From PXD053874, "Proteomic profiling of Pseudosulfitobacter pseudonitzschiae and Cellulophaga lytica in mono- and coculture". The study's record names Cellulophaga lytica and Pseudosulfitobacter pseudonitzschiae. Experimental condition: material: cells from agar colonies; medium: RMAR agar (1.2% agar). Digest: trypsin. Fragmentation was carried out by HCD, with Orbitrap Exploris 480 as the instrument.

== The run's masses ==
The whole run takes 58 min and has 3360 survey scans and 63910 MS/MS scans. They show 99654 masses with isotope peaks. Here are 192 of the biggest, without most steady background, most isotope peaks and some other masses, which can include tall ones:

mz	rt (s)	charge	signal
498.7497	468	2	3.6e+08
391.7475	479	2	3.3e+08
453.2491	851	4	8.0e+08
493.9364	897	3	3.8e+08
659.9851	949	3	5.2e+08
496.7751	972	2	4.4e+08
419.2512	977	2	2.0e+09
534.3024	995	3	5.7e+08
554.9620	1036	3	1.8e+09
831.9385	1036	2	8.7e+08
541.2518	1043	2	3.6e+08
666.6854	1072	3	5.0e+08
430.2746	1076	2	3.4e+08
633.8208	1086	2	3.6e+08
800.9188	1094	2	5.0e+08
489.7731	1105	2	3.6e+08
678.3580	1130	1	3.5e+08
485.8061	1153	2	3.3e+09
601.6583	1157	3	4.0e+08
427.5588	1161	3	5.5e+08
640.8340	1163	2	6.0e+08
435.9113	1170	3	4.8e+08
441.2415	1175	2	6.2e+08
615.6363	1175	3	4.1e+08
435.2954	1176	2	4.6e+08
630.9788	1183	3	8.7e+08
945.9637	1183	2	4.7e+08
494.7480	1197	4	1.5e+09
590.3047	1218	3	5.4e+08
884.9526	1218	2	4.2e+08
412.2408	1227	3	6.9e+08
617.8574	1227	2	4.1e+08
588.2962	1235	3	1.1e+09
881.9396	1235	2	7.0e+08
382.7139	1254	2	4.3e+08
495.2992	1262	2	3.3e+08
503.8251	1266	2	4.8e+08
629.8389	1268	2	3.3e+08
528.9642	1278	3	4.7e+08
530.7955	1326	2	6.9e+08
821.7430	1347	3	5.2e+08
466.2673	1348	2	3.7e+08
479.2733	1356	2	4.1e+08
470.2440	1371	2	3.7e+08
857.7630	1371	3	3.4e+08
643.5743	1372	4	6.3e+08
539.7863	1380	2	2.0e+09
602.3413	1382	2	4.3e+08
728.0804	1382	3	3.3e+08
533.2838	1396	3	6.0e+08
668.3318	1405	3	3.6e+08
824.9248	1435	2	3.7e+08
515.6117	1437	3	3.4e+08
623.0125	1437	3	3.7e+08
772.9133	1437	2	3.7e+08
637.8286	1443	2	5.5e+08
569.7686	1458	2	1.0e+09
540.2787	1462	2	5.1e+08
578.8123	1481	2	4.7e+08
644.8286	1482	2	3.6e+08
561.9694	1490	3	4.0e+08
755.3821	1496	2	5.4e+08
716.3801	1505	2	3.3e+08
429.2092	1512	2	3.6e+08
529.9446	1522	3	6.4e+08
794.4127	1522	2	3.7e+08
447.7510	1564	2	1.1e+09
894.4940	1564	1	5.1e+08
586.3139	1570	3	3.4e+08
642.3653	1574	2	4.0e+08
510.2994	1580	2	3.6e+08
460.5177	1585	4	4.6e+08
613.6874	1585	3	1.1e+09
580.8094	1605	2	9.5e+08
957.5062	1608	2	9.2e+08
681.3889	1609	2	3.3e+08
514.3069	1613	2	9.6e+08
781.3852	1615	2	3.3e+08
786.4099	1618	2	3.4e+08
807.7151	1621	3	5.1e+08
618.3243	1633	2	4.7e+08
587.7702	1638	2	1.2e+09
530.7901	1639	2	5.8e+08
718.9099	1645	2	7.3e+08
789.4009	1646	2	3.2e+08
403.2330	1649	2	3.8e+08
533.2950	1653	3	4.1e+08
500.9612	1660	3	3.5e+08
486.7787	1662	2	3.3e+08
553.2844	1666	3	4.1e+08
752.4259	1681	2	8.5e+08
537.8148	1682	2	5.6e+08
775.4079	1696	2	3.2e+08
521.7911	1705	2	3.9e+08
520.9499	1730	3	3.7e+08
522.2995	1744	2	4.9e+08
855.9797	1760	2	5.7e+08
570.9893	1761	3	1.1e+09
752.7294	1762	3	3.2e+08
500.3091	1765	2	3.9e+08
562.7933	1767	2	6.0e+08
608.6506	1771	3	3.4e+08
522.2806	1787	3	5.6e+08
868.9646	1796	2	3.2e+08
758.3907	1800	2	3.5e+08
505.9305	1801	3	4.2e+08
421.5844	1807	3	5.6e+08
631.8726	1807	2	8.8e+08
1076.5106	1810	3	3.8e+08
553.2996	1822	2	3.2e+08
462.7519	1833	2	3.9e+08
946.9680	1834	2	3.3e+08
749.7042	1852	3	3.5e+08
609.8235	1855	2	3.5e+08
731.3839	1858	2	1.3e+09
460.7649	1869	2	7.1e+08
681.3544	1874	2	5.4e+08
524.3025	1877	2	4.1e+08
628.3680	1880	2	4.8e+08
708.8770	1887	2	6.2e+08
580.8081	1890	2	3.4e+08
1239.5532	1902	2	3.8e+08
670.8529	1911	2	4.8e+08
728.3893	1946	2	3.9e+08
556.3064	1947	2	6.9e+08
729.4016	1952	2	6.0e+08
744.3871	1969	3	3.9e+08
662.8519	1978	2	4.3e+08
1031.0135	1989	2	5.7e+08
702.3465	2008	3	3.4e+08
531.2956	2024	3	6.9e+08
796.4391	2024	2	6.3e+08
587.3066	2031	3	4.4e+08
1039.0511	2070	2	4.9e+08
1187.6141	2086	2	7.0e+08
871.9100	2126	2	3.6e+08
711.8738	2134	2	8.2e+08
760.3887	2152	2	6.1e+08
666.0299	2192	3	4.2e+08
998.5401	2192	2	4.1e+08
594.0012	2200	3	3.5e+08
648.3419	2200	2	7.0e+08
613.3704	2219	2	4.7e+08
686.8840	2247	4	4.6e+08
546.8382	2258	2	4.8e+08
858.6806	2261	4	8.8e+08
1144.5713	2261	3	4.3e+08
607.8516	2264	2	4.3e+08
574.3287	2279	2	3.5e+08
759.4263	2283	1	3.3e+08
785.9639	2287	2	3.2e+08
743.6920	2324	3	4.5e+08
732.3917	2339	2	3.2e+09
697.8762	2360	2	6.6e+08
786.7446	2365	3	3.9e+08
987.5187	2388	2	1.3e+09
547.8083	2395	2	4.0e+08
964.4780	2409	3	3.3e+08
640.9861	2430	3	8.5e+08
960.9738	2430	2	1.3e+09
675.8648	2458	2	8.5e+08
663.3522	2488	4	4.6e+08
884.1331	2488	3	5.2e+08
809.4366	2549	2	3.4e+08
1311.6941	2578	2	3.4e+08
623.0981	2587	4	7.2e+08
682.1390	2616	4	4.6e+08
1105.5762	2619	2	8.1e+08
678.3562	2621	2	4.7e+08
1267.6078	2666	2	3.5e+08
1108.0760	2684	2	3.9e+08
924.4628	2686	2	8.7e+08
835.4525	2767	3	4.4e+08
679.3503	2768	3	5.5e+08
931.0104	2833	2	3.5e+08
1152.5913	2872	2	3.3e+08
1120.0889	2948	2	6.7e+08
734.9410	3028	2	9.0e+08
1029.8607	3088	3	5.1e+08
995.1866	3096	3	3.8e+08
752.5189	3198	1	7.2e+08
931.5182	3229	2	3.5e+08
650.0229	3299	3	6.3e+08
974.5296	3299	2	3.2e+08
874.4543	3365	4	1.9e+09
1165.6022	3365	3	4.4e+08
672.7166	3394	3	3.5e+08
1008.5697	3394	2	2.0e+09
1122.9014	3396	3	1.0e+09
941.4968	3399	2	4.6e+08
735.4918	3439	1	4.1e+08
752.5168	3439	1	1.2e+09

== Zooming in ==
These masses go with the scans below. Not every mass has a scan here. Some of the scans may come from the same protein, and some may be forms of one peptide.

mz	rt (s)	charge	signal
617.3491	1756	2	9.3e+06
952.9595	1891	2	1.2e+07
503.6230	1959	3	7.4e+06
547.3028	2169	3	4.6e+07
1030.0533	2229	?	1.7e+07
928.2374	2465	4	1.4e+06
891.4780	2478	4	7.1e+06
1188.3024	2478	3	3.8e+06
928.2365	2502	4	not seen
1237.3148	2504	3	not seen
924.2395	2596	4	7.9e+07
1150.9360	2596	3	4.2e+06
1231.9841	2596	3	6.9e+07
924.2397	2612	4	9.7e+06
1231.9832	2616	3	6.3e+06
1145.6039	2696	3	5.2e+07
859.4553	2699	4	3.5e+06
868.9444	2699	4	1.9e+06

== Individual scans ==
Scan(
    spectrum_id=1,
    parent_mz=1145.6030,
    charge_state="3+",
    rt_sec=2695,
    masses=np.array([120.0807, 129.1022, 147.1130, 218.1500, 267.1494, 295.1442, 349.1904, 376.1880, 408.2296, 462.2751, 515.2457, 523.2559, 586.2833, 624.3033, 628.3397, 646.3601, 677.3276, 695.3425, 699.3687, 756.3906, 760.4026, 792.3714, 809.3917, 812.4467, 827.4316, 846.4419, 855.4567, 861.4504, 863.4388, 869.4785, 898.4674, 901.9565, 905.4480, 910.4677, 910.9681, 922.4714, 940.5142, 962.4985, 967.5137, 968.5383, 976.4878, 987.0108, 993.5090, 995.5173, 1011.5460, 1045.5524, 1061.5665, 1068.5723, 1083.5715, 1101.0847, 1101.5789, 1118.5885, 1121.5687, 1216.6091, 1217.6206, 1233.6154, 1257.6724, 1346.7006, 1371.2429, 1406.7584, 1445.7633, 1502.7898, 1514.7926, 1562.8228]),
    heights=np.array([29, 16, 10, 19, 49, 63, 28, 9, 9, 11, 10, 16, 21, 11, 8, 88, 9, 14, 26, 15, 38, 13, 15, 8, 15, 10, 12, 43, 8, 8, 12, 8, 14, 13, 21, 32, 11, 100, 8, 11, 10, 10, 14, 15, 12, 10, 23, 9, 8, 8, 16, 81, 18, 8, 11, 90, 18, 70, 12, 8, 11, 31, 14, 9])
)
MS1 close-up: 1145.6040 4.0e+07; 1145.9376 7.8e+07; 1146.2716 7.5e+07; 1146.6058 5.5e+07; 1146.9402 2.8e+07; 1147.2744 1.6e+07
Fragment matches:
120.0807 imm F
129.1022 y1-H2O
147.1130 y1
218.1500 y2
267.1494 a2
295.1442 b2
349.1904 y3
376.1880 int. FID
408.2296 b3
462.2751 y4
523.2559 b4
624.3033 b5
646.3601 y6
677.3276 b6-H2O
695.3425 b6
760.4026 y7
861.4504 y8
901.9565 b16-NH3++
905.4480 b8-NH3
910.4677 b16++
910.9681 b16++ 13C
922.4714 b8
962.4985 y9
987.0108 b18-NH3++
993.5090 b9
995.5173 b18++
1061.5665 y10
1101.0847 y21++
1101.5789 y21++ 13C
1118.5885 y11
1121.5687 b10
1217.6206 b11-NH3
1233.6154 y12
1346.7006 y13
1445.7633 y14
1502.7898 y15
1562.8228 b14
Proposed peptides:
1) FFIDTANLAQIKEAQELGVLDGVTTNPSLMAK (prob. 99%)
Protein: Probable transaldolase (tal, F0R9Y7)

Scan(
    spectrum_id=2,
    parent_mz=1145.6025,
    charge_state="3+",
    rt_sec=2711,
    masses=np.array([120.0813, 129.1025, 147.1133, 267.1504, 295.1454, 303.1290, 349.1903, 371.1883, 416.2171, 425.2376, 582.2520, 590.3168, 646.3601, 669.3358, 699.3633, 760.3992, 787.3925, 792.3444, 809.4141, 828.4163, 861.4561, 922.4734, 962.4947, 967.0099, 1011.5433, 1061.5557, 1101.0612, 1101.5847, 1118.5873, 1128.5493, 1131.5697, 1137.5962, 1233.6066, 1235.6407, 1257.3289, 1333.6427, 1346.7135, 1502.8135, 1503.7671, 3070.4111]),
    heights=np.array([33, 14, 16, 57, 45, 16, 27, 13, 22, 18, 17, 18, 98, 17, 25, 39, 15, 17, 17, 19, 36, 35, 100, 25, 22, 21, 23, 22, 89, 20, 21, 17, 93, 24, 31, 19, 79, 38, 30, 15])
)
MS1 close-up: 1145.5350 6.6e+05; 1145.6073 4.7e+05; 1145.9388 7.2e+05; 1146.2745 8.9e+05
The same precursor as scan 1 and at about the same time. Shared peaks include scan 1's y8, y9, y10, y11, y12, y13, y15 and y21++.
Fragment matches:
120.0813 imm F
129.1025 y1-H2O
147.1133 y1
267.1504 a2
295.1454 b2
349.1903 y3
416.2171 int. VTTN
646.3601 y6
760.3992 y7
792.3444 b7-NH3
861.4561 y8
922.4734 b8
962.4947 y9
967.0099 b17++
1061.5557 y10
1101.0612 y21++
1101.5847 b20++
1118.5873 y11
1233.6066 y12
1346.7135 y13
1502.8135 y15
Proposed peptides:
1) FFIDTANLAQIKEAQELGVLDGVTTNPSLMAK (prob. 90%)
Protein: Probable transaldolase (tal, F0R9Y7)

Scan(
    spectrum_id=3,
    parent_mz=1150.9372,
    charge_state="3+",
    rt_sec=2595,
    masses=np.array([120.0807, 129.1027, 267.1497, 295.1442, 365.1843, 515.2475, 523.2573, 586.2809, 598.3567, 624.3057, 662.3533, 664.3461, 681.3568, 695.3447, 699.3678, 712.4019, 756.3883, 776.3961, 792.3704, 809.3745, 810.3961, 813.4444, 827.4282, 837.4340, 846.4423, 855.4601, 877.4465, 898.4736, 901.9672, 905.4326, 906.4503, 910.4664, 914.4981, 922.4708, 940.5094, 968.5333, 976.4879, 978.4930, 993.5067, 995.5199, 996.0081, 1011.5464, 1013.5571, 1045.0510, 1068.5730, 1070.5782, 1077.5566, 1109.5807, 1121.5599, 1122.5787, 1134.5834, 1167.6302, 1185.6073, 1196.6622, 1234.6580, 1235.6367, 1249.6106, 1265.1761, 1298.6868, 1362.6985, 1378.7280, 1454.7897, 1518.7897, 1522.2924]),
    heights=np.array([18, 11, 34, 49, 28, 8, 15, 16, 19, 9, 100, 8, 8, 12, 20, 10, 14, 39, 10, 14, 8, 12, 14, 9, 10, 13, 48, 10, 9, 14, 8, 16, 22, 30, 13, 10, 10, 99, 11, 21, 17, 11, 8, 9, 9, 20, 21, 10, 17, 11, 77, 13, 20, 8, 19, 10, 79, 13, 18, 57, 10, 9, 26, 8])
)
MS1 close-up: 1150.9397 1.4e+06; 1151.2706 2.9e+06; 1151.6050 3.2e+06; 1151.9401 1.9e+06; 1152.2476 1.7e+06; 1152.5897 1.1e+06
Against scan 1, this peptide measures about 16.00 Da heavier. The peaks in common include scan 1's b4, b5, b6, b8, b9, b10, b16++ and b18++. Moved by the same mass: that scan's y3 to 365.1843, y6 to 662.3533, y7 to 776.3961, y8 to 877.4465, y9 to 978.4930.
Fragment matches:
120.0807 imm F
129.1027 y1-H2O
267.1497 a2
295.1442 b2
365.1843 y3
523.2573 b4
598.3567 y6-CH4SO
624.3057 b5
662.3533 y6
695.3447 b6
712.4019 y7-CH4SO
776.3961 y7
792.3704 b7-NH3
809.3745 b7
813.4444 y8-CH4SO
837.4340 b15-NH3++
877.4465 y8
901.9672 b16-NH3++
905.4326 b8-NH3
910.4664 b16++
914.4981 y9-CH4SO
922.4708 b8
976.4879 b9-NH3
978.4930 y9
993.5067 b9
995.5199 b18++
1045.0510 b19++
1077.5566 y10
1121.5599 b10
1134.5834 y11
1185.6073 y12-CH4SO
1234.6580 b11
1249.6106 y12
1265.1761 y24++
1362.6985 y13
1378.7280 y26++
1454.7897 y15-CH4SO
1518.7897 y15
1522.2924 y29++
Proposed peptides:
1) FFIDTANLAQIKEAQELGVLDGVTTNPSLM(+15.99)AK (prob. 99%)
Protein: Probable transaldolase (tal, F0R9Y7)

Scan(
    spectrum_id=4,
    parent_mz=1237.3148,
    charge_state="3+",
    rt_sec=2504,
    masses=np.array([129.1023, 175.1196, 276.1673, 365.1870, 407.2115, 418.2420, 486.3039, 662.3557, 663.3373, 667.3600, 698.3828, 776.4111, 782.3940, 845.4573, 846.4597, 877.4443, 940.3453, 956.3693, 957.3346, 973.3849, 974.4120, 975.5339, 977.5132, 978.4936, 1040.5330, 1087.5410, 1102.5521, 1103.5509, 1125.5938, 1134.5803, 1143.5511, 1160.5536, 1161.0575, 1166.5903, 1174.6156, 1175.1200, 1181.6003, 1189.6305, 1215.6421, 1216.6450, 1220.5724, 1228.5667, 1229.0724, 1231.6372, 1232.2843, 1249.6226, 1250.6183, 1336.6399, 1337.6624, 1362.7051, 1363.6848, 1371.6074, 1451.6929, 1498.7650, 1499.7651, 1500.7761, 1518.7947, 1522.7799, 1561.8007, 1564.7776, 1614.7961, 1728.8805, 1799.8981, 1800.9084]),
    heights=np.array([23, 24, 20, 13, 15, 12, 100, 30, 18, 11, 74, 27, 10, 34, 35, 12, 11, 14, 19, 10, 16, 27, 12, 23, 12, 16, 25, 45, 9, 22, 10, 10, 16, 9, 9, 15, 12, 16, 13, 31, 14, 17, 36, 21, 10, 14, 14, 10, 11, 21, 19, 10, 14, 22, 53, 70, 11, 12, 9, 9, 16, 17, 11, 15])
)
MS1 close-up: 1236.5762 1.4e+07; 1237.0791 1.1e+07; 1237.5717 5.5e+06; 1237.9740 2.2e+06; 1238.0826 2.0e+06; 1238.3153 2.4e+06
Relative to scan 3, this peptide measures about 259.13 Da heavier. Recurring here: scan 3's y6, y7, y8, y9, y11, y12, y13 and y15. Moved by the same mass, divided by the ion's charge: scan 3's b4 to 782.3940 (b6 here), b8 to 1181.6003 (b10 here), b19++ to 1174.6156 (b21++ here).
Fragment matches:
129.1023 y1-H2O
365.1870 y3
407.2115 b3
662.3557 y6
667.3600 b5
776.4111 y7
782.3940 b6
877.4443 y8
978.4936 y9
1134.5803 y11
1174.6156 b21++
1175.1200 b21++ 13C
1181.6003 b10
1231.6372 prec-NH3+++
1249.6226 y12
1250.6183 y12 13C
1362.7051 y13
1363.6848 b12-NH3
1500.7761 y15-H2O
1518.7947 y15
1564.7776 b29-NH3++
Proposed peptides:
1) MKFFIDTANLAQIKEAQELGVLDGVTTNPSLM(+15.99)AK (prob. 90%)
Protein: Probable transaldolase (tal, F0R9Y7)

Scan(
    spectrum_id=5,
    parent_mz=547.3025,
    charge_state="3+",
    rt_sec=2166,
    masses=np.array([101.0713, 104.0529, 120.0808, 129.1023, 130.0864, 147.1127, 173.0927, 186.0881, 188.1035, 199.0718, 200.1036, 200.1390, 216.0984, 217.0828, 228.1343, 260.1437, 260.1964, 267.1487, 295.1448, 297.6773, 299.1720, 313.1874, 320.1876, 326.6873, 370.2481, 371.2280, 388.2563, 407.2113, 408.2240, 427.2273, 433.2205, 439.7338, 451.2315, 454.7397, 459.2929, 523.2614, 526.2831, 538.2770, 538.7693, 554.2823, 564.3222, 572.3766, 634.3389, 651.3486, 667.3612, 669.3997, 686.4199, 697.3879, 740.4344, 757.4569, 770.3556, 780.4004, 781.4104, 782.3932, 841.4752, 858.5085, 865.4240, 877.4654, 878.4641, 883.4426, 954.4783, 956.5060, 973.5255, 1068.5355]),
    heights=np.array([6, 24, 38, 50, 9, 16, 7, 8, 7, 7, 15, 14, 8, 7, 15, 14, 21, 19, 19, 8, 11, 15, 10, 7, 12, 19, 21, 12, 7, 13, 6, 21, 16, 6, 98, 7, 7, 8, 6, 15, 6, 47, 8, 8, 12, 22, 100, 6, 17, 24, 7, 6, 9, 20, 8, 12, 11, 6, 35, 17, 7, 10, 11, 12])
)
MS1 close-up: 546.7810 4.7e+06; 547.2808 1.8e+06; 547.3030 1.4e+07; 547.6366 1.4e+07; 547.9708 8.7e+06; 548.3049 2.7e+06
Relative to scan 4, this peptide measures about 2070.04 Da lighter. The peaks in common include that scan's b3, b5 and b6.
Fragment matches:
101.0713 imm Q
104.0529 imm M
120.0808 imm F
129.1023 y1-H2O
130.0864 y1-NH3
147.1127 y1
173.0927 int. TA
186.0881 int. AN
199.0718 int. DT-H2O
200.1036 int. AQ
200.1390 int. NL-CO
217.0828 int. DT
228.1343 int. NL
260.1437 b2
260.1964 y2
267.1487 int. FF-CO
295.1448 int. FF
299.1720 int. ANL
313.1874 int. LAQ
370.2481 y3-H2O
371.2280 y3-NH3
388.2563 y3
407.2113 b3
427.2273 int. NLAQ
433.2205 b7-H2O++
459.2929 y4
526.2831 a4
554.2823 b4
572.3766 y5
667.3612 b5
669.3997 y6-NH3
686.4199 y6
740.4344 y7-NH3
757.4569 y7
782.3932 b6
841.4752 y8-NH3
858.5085 y8
865.4240 b7-H2O
883.4426 b7
954.4783 b8
956.5060 y9-NH3
973.5255 y9
1068.5355 b9
Proposed peptides:
1) MKFFIDTANLAQIK (prob. 99%)
Protein: Probable transaldolase (tal, F0R9Y7)

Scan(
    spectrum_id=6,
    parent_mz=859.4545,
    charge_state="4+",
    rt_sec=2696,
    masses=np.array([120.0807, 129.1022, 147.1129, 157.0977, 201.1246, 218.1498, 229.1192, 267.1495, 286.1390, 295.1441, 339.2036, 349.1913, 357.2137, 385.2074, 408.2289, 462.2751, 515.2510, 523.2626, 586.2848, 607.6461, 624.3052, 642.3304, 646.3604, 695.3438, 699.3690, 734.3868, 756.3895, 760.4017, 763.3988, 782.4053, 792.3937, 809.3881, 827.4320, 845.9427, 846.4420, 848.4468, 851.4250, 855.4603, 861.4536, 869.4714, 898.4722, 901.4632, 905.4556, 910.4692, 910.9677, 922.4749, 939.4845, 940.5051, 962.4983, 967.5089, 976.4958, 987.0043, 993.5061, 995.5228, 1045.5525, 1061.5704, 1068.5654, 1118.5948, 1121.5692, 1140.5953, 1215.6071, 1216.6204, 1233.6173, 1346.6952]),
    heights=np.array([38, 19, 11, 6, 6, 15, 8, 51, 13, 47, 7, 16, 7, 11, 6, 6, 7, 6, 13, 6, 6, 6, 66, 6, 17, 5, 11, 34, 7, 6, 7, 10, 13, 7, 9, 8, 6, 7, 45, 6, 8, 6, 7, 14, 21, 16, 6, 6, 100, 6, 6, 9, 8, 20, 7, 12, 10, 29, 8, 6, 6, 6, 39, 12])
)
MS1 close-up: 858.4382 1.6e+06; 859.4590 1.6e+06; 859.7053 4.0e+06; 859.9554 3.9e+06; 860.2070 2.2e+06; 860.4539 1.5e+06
The same neutral mass as scan 1, in a different charge state and at about the same time. Shared peaks include scan 1's y6, y7, y8, y9, y10, y11, y12 and y13.
Fragment matches:
120.0807 imm F
129.1022 y1-H2O
147.1129 y1
157.0977 int. GV
201.1246 y2-NH3
218.1498 y2
229.1192 int. ID
267.1495 a2
286.1390 int. LDG
295.1441 b2
349.1913 y3
385.2074 int. GVLD
408.2289 b3
462.2751 y4
523.2626 b4
624.3052 b5
646.3604 y6
695.3438 b6
734.3868 y21+++
760.4017 y7
809.3881 b7
845.9427 b15++
846.4420 b15++ 13C
861.4536 y8
901.4632 b16-H2O++
905.4556 b8-NH3
910.4692 b16++
910.9677 b16++ 13C
922.4749 b8
962.4983 y9
987.0043 b18-NH3++
993.5061 b9
995.5228 b18++
1061.5704 y10
1118.5948 y11
1121.5692 b10
1215.6071 y12-H2O
1216.6204 b11-H2O
1233.6173 y12
1346.6952 y13
Proposed peptides:
1) FFIDTANLAQIKEAQELGVLDGVTTNPSLMAK (prob. 99%)
Protein: Probable transaldolase (tal, F0R9Y7)

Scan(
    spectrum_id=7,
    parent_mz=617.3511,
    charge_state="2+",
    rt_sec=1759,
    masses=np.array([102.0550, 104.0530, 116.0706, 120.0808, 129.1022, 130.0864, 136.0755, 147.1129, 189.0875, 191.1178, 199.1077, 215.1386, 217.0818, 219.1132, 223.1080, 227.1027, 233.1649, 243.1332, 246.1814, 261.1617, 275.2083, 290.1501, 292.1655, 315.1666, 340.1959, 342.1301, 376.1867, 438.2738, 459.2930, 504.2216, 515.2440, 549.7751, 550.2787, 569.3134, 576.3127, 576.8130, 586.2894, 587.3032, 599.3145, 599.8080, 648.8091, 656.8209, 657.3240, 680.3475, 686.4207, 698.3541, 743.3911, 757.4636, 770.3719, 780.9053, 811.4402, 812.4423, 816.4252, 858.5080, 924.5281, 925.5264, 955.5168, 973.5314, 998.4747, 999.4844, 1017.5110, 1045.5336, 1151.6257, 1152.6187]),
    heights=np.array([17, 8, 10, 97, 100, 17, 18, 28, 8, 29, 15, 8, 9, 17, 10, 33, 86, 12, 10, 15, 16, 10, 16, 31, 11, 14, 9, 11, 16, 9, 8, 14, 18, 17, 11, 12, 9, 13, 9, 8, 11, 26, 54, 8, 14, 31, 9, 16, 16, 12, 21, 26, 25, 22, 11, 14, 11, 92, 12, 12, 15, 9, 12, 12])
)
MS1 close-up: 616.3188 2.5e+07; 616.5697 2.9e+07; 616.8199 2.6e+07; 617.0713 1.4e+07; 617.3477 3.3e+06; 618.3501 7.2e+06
Against scan 5, this peptide measures about 406.20 Da lighter. The peaks in common include that scan's y1, y4, y6, y7, y8 and y9. Moved by the same mass: scan 5's b5 to 261.1617 (b2 here), b6 to 376.1867 (b3 here).
Fragment matches:
120.0808 imm F
129.1022 y1-H2O
130.0864 y1-NH3
147.1129 y1
233.1649 a2
261.1617 b2
376.1867 b3
459.2930 y4
686.4207 y6
757.4636 y7
858.5080 y8
955.5168 y9-H2O
973.5314 y9
Proposed peptides:
1) FIDTANLAQIK (prob. 90%)
Protein: Probable transaldolase (tal, F0R9Y7)

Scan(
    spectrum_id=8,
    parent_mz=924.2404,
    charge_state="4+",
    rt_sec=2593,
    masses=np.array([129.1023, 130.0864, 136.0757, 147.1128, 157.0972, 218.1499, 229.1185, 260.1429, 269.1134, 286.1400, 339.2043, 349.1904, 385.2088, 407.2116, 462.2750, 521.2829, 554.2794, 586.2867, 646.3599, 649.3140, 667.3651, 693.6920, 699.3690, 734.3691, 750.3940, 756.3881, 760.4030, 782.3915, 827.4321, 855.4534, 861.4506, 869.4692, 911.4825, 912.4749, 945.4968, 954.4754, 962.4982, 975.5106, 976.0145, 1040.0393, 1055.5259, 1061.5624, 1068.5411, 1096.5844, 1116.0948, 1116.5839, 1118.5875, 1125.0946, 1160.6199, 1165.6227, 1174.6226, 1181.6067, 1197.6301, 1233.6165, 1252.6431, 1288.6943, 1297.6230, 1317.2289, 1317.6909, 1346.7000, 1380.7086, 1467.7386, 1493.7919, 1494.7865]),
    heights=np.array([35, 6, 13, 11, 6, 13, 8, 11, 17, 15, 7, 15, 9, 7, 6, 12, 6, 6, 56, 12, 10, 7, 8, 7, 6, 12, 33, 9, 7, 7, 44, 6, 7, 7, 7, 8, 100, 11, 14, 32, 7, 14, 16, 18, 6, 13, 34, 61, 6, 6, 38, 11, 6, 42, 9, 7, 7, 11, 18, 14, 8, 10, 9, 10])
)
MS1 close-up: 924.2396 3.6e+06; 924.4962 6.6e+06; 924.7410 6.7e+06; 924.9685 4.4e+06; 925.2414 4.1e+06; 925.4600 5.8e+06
Relative to scan 4, the neutral mass is about 15.99 Da lighter. Recurring here: that scan's b3, b5, b6, b10 and b21++. Moved by the same mass: that scan's y3 to 349.1904, y6 to 646.3599, y7 to 760.4030, y8 to 861.4506, y9 to 962.4982.
Fragment matches:
129.1023 y1-H2O
130.0864 y1-NH3
147.1128 y1
157.0972 int. GV
218.1499 y2
229.1185 int. ID
260.1429 b2
286.1400 int. LDG
349.1904 y3
385.2088 int. GVLD
407.2116 b3
462.2750 y4
554.2794 b4
646.3599 y6
667.3651 b5
693.6920 b18+++
750.3940 b20+++
760.4030 y7
782.3915 b6
861.4506 y8
911.4825 b16++
954.4754 b8
962.4982 y9
975.5106 b17++
976.0145 b17++ 13C
1040.0393 b18++
1061.5624 y10
1096.5844 b19++
1118.5875 y11
1125.0946 b20++
1165.6227 b21-H2O++
1174.6226 b21++
1181.6067 b10
1233.6165 y12
1252.6431 b11
1346.7000 y13
1380.7086 b12
1493.7919 b13
1494.7865 b13 13C
Proposed peptides:
1) MKFFIDTANLAQIKEAQELGVLDGVTTNPSLMAK (prob. 99%)
Protein: Probable transaldolase (tal, F0R9Y7)

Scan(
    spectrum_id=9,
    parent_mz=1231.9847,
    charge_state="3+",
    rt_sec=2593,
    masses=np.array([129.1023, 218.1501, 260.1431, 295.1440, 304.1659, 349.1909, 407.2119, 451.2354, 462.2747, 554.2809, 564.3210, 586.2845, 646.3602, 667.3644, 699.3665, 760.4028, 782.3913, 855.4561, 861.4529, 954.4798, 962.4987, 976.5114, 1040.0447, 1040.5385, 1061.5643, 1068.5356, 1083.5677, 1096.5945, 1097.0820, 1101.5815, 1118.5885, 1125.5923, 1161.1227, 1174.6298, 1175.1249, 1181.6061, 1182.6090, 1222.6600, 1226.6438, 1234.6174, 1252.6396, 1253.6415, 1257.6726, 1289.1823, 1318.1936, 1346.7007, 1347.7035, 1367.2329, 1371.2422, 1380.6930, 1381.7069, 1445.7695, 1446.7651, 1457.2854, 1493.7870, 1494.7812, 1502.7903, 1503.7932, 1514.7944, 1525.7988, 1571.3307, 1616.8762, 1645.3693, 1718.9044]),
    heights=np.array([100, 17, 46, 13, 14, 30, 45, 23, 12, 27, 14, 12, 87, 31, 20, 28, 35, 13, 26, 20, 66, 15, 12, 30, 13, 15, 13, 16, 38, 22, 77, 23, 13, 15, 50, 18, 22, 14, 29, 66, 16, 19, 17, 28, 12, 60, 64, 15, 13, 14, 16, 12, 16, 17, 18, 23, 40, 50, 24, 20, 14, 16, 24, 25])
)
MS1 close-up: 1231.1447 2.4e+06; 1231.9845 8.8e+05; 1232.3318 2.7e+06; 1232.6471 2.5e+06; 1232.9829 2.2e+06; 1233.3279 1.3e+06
Same neutral mass as scan 8, at another charge and at about the same time. Shared peaks include scan 8's y4, y6, y7, y8, y9, y10, y11 and y13.
Fragment matches:
129.1023 y1-H2O
218.1501 y2
260.1431 b2
295.1440 int. FF
349.1909 y3
407.2119 b3
462.2747 y4
554.2809 b4
646.3602 y6
667.3644 b5
760.4028 y7
782.3913 b6
861.4529 y8
954.4798 b8
962.4987 y9
1061.5643 y10
1118.5885 y11
1174.6298 b21++
1181.6061 b10
1182.6090 b10 13C
1222.6600 b22-NH3++
1252.6396 b11
1253.6415 b11 13C
1346.7007 y13
1347.7035 y13 13C
1380.6930 b12
1381.7069 b12 13C
1445.7695 y14
1446.7651 y14 13C
1493.7870 b13
1494.7812 b13 13C
1502.7903 y15
1503.7932 y15 13C
Proposed peptides:
1) MKFFIDTANLAQIKEAQELGVLDGVTTNPSLMAK (prob. 99%)
Protein: Probable transaldolase (tal, F0R9Y7)

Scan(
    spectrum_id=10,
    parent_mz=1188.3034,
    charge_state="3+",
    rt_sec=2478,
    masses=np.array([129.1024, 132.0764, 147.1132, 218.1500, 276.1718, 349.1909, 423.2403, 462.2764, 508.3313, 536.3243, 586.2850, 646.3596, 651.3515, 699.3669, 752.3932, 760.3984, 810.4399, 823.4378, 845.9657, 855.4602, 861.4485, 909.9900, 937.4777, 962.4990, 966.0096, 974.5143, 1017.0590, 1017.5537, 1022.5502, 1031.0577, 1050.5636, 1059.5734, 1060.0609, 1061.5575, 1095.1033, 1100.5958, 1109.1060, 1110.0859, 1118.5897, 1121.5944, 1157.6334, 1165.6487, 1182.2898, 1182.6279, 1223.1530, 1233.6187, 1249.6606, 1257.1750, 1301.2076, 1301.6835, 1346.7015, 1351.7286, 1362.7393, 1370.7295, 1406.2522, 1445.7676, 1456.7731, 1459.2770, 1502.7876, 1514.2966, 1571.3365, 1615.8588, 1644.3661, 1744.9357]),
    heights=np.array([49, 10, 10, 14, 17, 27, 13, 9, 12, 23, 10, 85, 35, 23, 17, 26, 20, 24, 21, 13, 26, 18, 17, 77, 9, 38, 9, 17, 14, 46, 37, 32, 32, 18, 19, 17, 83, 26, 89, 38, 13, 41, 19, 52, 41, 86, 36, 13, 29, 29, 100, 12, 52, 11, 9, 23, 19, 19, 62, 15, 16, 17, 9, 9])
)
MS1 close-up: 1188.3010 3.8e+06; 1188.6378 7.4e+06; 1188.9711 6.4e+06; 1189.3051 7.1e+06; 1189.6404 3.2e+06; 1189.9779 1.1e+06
Against scan 6, this peptide measures about 128.10 Da heavier. The peaks in common include scan 6's y6, y7, y8, y9, y10, y11, y12 and y13. Moved by the same mass: scan 6's b2 to 423.2403 (b3 here), b3 to 536.3243 (b4 here), b4 to 651.3515 (b5 here), b5 to 752.3932 (b6 here), b6 to 823.4378 (b7 here).
Fragment matches:
129.1024 y1-H2O
147.1132 y1
218.1500 y2
276.1718 b2
349.1909 y3
423.2403 b3
462.2764 y4
508.3313 a4
536.3243 b4
646.3596 y6
651.3515 b5
752.3932 b6
760.3984 y7
810.4399 b14++
823.4378 b7
845.9657 b15++
861.4485 y8
909.9900 b16++
937.4777 b8
962.4990 y9
966.0096 b17-NH3++
974.5143 b17++
1022.5502 b18-NH3++
1031.0577 b18++
1050.5636 b9
1059.5734 b19++
1061.5575 y10
1109.1060 b20++
1118.5897 y11
1121.5944 b10
1157.6334 y22++
1165.6487 b21++
1182.2898 prec-H2O+++
1182.6279 prec-NH3+++
1223.1530 b22++
1233.6187 y12
1249.6606 b11
1257.1750 y24++
1301.2076 b24++
1346.7015 y13
1351.7286 b25++
1362.7393 b12
1370.7295 y26++
1406.2522 y27++
1445.7676 y14
1456.7731 y28++
1459.2770 b27++
1502.7876 y15
1514.2966 y29++
1615.8588 y16
1644.3661 y31++
1744.9357 y17
Proposed peptides:
1) KFFIDTANLAQIKEAQELGVLDGVTTNPSLMAK (prob. 99%)
Protein: Probable transaldolase (tal, F0R9Y7)

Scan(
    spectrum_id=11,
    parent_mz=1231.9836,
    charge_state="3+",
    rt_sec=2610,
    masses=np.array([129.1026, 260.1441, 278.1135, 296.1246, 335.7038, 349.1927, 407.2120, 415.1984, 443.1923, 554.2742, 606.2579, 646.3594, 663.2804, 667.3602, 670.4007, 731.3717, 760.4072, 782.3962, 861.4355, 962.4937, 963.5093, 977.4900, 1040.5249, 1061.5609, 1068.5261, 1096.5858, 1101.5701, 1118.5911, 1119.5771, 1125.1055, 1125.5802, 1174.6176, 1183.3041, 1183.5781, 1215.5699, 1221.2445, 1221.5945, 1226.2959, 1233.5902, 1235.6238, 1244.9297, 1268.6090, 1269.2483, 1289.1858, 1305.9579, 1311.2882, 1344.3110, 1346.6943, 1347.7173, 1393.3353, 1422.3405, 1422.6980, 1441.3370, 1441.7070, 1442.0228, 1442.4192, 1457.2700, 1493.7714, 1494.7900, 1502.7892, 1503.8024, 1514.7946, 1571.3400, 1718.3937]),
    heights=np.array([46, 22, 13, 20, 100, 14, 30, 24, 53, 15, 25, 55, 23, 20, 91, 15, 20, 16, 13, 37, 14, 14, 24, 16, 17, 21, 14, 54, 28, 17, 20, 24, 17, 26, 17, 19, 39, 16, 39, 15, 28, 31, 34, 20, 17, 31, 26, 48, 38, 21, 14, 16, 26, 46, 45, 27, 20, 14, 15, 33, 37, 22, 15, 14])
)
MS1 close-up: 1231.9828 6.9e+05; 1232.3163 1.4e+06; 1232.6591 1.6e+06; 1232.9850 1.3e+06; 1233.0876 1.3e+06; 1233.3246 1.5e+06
The same precursor as scan 9 and at about the same time. Shared peaks include that scan's y6, y7, y8, y9, y10, y11, y13 and y15.
Fragment matches:
129.1026 y1-H2O
260.1441 b2
349.1927 y3
407.2120 b3
554.2742 b4
646.3594 y6
667.3602 b5
760.4072 y7
782.3962 b6
861.4355 y8
962.4937 y9
963.5093 y19-H2O++
1040.5249 a9
1061.5609 y10
1068.5261 b9
1096.5858 b19++
1101.5701 y11-NH3
1118.5911 y11
1125.1055 b20++
1174.6176 b21++
1226.2959 prec-NH3+++
1233.5902 y12
1235.6238 b11-NH3
1346.6943 y13
1493.7714 b13
1502.7892 y15
1503.8024 y15 13C
Proposed peptides:
1) MKFFIDTANLAQIKEAQELGVLDGVTTNPSLMAK (prob. 99%)
Protein: Probable transaldolase (tal, F0R9Y7)

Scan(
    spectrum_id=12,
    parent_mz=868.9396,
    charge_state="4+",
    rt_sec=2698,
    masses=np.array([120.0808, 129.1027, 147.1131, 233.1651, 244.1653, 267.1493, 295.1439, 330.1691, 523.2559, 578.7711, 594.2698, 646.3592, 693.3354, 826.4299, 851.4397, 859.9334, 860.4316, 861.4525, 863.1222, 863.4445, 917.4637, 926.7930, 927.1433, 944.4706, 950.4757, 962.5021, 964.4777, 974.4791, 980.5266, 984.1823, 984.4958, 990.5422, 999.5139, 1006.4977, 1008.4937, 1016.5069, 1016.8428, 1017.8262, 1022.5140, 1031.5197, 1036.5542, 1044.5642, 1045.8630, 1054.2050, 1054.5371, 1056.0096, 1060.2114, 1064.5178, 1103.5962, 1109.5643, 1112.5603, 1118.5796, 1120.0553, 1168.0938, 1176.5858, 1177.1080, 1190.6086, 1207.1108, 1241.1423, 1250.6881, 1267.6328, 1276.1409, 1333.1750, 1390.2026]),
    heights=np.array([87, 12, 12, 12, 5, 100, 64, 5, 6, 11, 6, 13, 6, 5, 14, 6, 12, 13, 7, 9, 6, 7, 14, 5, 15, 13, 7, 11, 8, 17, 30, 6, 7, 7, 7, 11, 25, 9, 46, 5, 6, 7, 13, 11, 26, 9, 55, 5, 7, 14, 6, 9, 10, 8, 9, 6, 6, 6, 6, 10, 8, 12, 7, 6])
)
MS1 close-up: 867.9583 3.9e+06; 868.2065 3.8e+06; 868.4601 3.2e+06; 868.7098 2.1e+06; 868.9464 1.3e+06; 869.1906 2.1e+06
Fragment matches:
120.0808 imm F
129.1027 y1-H2O
147.1131 y1
267.1493 a2
295.1439 b2
330.1691 int. IDT
523.2559 b4
646.3592 y6
861.4525 y8
926.7930 y26+++
950.4757 y27+++
962.5021 y9
984.1823 y28+++
1022.5140 y29+++
1056.0096 y20++
1060.2114 y30+++
1118.5796 y11
1120.0553 y21++
1168.0938 y22-NH3++
1176.5858 y22++
1267.6328 y24-NH3++
1276.1409 y24++
Proposed peptides:
1) FFIDTANLAQIKEAQELGVLDGVTTNPSLMAK + a calcium ion in place of two protons (+37.947 Da) (site open) (prob. 40%)
Protein: Probable transaldolase (tal, F0R9Y7), if the peptide is right

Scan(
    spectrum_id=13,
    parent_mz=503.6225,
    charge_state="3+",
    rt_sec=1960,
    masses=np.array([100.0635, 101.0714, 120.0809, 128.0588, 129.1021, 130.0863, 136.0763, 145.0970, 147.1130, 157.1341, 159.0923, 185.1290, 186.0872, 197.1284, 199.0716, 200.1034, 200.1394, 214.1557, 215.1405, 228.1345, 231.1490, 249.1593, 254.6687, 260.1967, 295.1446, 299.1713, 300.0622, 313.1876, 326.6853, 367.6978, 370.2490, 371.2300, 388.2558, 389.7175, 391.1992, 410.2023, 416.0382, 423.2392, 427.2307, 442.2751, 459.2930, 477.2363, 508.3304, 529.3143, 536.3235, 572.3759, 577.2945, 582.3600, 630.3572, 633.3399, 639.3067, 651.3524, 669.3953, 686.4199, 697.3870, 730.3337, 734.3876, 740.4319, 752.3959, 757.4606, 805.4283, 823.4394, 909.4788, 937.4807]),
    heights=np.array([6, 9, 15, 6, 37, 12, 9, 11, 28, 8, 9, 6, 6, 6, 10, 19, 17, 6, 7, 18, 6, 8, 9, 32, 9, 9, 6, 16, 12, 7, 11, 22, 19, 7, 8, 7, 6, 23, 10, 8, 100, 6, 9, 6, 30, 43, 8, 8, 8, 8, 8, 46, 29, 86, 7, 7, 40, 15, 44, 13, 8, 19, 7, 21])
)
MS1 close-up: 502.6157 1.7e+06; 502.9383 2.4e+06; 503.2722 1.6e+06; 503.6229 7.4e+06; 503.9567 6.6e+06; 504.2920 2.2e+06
Relative to scan 5, this peptide measures about 131.04 Da lighter. Shared peaks include that scan's y1, y2, y3, y4, y5, y6 and y7. Moved by the same mass: scan 5's b4 to 423.2392 (b3 here), b5 to 536.3235 (b4 here), b6 to 651.3524 (b5 here), b7 to 752.3959 (b6 here), b8 to 823.4394 (b7 here).
Fragment matches:
101.0714 imm Q
120.0809 imm F
129.1021 y1-H2O
130.0863 y1-NH3
147.1130 y1
157.1341 int. LA-CO
185.1290 int. LA
186.0872 int. AN
200.1034 int. AQ
200.1394 int. NL-CO
228.1345 int. NL
260.1967 y2
295.1446 int. FF
299.1713 int. ANL
313.1876 int. LAQ
367.6978 b6-H2O++
371.2300 y3-NH3
388.2558 y3
423.2392 b3
427.2307 int. NLAQ
459.2930 y4
477.2363 int. FIDT
508.3304 a4
536.3235 b4
572.3759 y5
633.3399 b5-H2O
651.3524 b5
669.3953 y6-NH3
686.4199 y6
734.3876 b6-H2O
740.4319 y7-NH3
752.3959 b6
757.4606 y7
805.4283 b7-H2O
823.4394 b7
909.4788 a8
937.4807 b8
Proposed peptides:
1) KFFIDTANLAQIK (prob. 99%)
Protein: Probable transaldolase (tal, F0R9Y7)

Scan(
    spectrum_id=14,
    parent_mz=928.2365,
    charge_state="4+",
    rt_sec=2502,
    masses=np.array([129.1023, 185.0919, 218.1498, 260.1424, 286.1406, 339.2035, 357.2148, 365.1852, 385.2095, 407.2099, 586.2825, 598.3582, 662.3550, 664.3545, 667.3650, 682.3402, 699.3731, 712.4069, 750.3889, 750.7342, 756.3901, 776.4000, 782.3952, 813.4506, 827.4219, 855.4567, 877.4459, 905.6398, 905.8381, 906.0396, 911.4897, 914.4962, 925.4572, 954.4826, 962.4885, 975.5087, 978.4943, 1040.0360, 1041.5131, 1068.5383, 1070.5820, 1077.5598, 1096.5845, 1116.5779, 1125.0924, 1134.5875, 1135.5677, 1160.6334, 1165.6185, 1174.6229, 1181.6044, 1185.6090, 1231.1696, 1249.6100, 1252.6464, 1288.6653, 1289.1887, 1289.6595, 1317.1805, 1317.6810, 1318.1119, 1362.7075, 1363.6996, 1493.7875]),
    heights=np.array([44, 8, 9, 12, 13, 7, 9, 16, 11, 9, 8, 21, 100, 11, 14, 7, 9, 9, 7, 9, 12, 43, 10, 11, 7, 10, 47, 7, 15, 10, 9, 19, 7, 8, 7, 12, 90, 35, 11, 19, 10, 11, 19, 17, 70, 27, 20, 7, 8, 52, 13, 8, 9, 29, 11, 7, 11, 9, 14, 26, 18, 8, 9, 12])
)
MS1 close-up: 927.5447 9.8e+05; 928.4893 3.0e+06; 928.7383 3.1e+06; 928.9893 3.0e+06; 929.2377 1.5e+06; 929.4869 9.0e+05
The same neutral mass as scan 4, in a different charge state and at about the same time. Shared peaks include that scan's y3, y6, y7, y8, y9, y11, y12 and y13.
Fragment matches:
129.1023 y1-H2O
185.0919 int. PS
218.1498 y2
260.1424 b2
286.1406 int. LDG
365.1852 y3
385.2095 int. GVLD
407.2099 b3
598.3582 y6-CH4SO
662.3550 y6
667.3650 b5
682.3402 b12-NH3++
750.3889 b20+++
776.4000 y7
782.3952 b6
813.4506 y8-CH4SO
877.4459 y8
911.4897 b16++
914.4962 y9-CH4SO
954.4826 b8
975.5087 b17++
978.4943 y9
1040.0360 b18++
1068.5383 b9
1070.5820 y11-CH4SO
1077.5598 y10
1096.5845 b19++
1116.5779 y11-H2O
1125.0924 b20++
1134.5875 y11
1165.6185 y22++
1174.6229 b21++
1181.6044 b10
1185.6090 y12-CH4SO
1231.1696 b22++
1249.6100 y12
1252.6464 b11
1288.6653 b23++
1317.1805 b24++
1317.6810 b24++ 13C
1362.7075 y13
1363.6996 y13 13C
1493.7875 b13
Proposed peptides:
1) MKFFIDTANLAQIKEAQELGVLDGVTTNPSLM(+15.99)AK (prob. 99%)
Protein: Probable transaldolase (tal, F0R9Y7)

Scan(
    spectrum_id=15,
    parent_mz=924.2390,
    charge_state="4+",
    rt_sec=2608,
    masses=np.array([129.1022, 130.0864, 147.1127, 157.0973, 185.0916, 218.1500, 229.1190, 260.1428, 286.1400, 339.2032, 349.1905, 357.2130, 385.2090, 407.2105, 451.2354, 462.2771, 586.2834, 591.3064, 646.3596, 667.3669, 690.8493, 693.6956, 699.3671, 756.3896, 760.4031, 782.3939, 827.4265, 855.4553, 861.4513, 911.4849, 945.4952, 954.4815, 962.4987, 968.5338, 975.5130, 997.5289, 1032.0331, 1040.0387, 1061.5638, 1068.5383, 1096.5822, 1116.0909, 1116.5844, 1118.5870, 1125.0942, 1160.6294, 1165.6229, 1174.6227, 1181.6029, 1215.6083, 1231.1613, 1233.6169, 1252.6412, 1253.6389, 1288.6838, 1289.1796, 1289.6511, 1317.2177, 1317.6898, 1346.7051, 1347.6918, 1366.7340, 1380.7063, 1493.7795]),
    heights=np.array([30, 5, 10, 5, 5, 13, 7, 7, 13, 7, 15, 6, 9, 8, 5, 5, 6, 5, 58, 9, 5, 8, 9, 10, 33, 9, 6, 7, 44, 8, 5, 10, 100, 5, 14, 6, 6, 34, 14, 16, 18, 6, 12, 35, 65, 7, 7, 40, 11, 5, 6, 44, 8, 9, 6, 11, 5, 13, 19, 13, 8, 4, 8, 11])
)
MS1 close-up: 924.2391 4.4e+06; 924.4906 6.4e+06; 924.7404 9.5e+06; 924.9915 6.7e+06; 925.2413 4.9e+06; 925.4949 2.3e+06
Same neutral mass as scan 11, in a different charge state and at about the same time. Recurring here: that scan's y6, y7, y8, y9, y10, y11, y12 and y13.
Fragment matches:
129.1022 y1-H2O
130.0864 y1-NH3
147.1127 y1
157.0973 int. GV
185.0916 int. PS
218.1500 y2
229.1190 int. ID
260.1428 b2
286.1400 int. LDG
349.1905 y3
385.2090 int. GVLD
407.2105 b3
462.2771 y4
591.3064 b10++
646.3596 y6
667.3669 b5
690.8493 b12++
693.6956 b18+++
760.4031 y7
782.3939 b6
861.4513 y8
911.4849 b16++
954.4815 b8
962.4987 y9
975.5130 b17++
1040.0387 b18++
1061.5638 y10
1096.5822 b19++
1116.0909 b20-H2O++
1116.5844 b20-NH3++
1118.5870 y11
1125.0942 b20++
1165.6229 b21-H2O++
1174.6227 b21++
1181.6029 b10
1215.6083 y12-H2O
1231.1613 b22++
1233.6169 y12
1252.6412 b11
1253.6389 b11 13C
1288.6838 b23++
1289.1796 b23++ 13C
1346.7051 y13
1366.7340 b25++
1380.7063 b12
1493.7795 b13
Proposed peptides:
1) MKFFIDTANLAQIKEAQELGVLDGVTTNPSLMAK (prob. 99%)
Protein: Probable transaldolase (tal, F0R9Y7)

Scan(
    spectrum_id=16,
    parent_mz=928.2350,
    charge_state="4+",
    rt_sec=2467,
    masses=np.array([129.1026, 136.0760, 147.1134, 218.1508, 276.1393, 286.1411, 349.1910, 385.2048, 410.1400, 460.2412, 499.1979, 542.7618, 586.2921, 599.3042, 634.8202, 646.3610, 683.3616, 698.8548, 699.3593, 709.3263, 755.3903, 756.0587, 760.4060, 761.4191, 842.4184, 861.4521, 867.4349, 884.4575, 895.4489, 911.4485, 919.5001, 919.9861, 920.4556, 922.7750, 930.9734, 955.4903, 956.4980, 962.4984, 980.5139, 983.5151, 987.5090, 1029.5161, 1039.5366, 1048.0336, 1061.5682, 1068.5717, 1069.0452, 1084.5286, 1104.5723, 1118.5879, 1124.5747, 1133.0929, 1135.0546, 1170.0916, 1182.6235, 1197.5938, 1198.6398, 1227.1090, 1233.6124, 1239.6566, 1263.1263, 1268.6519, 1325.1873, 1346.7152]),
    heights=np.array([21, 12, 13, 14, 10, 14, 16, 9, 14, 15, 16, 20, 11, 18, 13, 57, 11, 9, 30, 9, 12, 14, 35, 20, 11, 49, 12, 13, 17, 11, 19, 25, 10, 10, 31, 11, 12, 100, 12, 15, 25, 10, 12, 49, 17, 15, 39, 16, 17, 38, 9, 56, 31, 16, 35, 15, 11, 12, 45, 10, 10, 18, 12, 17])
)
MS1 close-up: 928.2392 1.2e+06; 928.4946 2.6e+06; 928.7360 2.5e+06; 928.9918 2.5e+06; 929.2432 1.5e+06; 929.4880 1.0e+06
Compared with scan 8, the neutral mass is about 15.98 Da heavier. Recurring here: scan 8's y6, y7, y8, y9, y10, y11, y12 and y13. Moved by the same mass, divided by the ion's charge: scan 8's b10 to 1197.5938, b17++ to 983.5151, b18++ to 1048.0336, b19++ to 1104.5723, b20++ to 1133.0929.
Fragment matches:
129.1026 y1-H2O
147.1134 y1
218.1508 y2
276.1393 b2
286.1411 int. LDG
349.1910 y3
542.7618 b9++
599.3042 b10++
634.8202 b11++
646.3610 y6
683.3616 b5
698.8548 b12++
755.3903 b13++
760.4060 y7
861.4521 y8
962.4984 y9
983.5151 b17++
1048.0336 b18++
1061.5682 y10
1084.5286 b9
1104.5723 b19++
1118.5879 y11
1124.5747 b20-NH3++
1133.0929 b20++
1182.6235 b21++
1197.5938 b10
1233.6124 y12
1268.6519 b11
1325.1873 b24++
1346.7152 y13
Proposed peptides:
1) M(+15.99)KFFIDTANLAQIKEAQELGVLDGVTTNPSLMAK (prob. 99%)
Protein: Probable transaldolase (tal, F0R9Y7)

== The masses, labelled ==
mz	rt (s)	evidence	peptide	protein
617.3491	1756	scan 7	FIDTANLAQIK	tal
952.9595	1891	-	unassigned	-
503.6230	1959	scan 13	KFFIDTANLAQIK	tal
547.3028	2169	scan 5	MKFFIDTANLAQIK	tal
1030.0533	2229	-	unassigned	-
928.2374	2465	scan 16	M(+15.99)KFFIDTANLAQIKEAQELGVLDGVTTNPSLMAK	tal
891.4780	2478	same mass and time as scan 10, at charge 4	KFFIDTANLAQIKEAQELGVLDGVTTNPSLMAK	tal
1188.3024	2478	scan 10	KFFIDTANLAQIKEAQELGVLDGVTTNPSLMAK	tal
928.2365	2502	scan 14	MKFFIDTANLAQIKEAQELGVLDGVTTNPSLM(+15.99)AK	tal
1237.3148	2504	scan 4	MKFFIDTANLAQIKEAQELGVLDGVTTNPSLM(+15.99)AK	tal
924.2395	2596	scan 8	MKFFIDTANLAQIKEAQELGVLDGVTTNPSLMAK	tal
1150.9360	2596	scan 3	FFIDTANLAQIKEAQELGVLDGVTTNPSLM(+15.99)AK	tal
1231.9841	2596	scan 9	MKFFIDTANLAQIKEAQELGVLDGVTTNPSLMAK	tal
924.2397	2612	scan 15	MKFFIDTANLAQIKEAQELGVLDGVTTNPSLMAK	tal
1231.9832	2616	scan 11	MKFFIDTANLAQIKEAQELGVLDGVTTNPSLMAK	tal
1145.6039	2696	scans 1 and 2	FFIDTANLAQIKEAQELGVLDGVTTNPSLMAK	tal
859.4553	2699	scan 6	FFIDTANLAQIKEAQELGVLDGVTTNPSLMAK	tal
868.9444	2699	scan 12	FFIDTANLAQIKEAQELGVLDGVTTNPSLMAK plus a calcium ion in place of two protons (+37.947 Da), site not determined (only a guess)	tal, if the peptide is right

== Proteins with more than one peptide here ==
- Scans 1, 2, 3, 4, 5, 6, 7, 8, 9, 10, 11, 13, 14, 15 and 16: 6 peptides of Probable transaldolase (tal, F0R9Y7). These scans cover residues 1-34 of its 217 residues. Scan 12 may belong here too.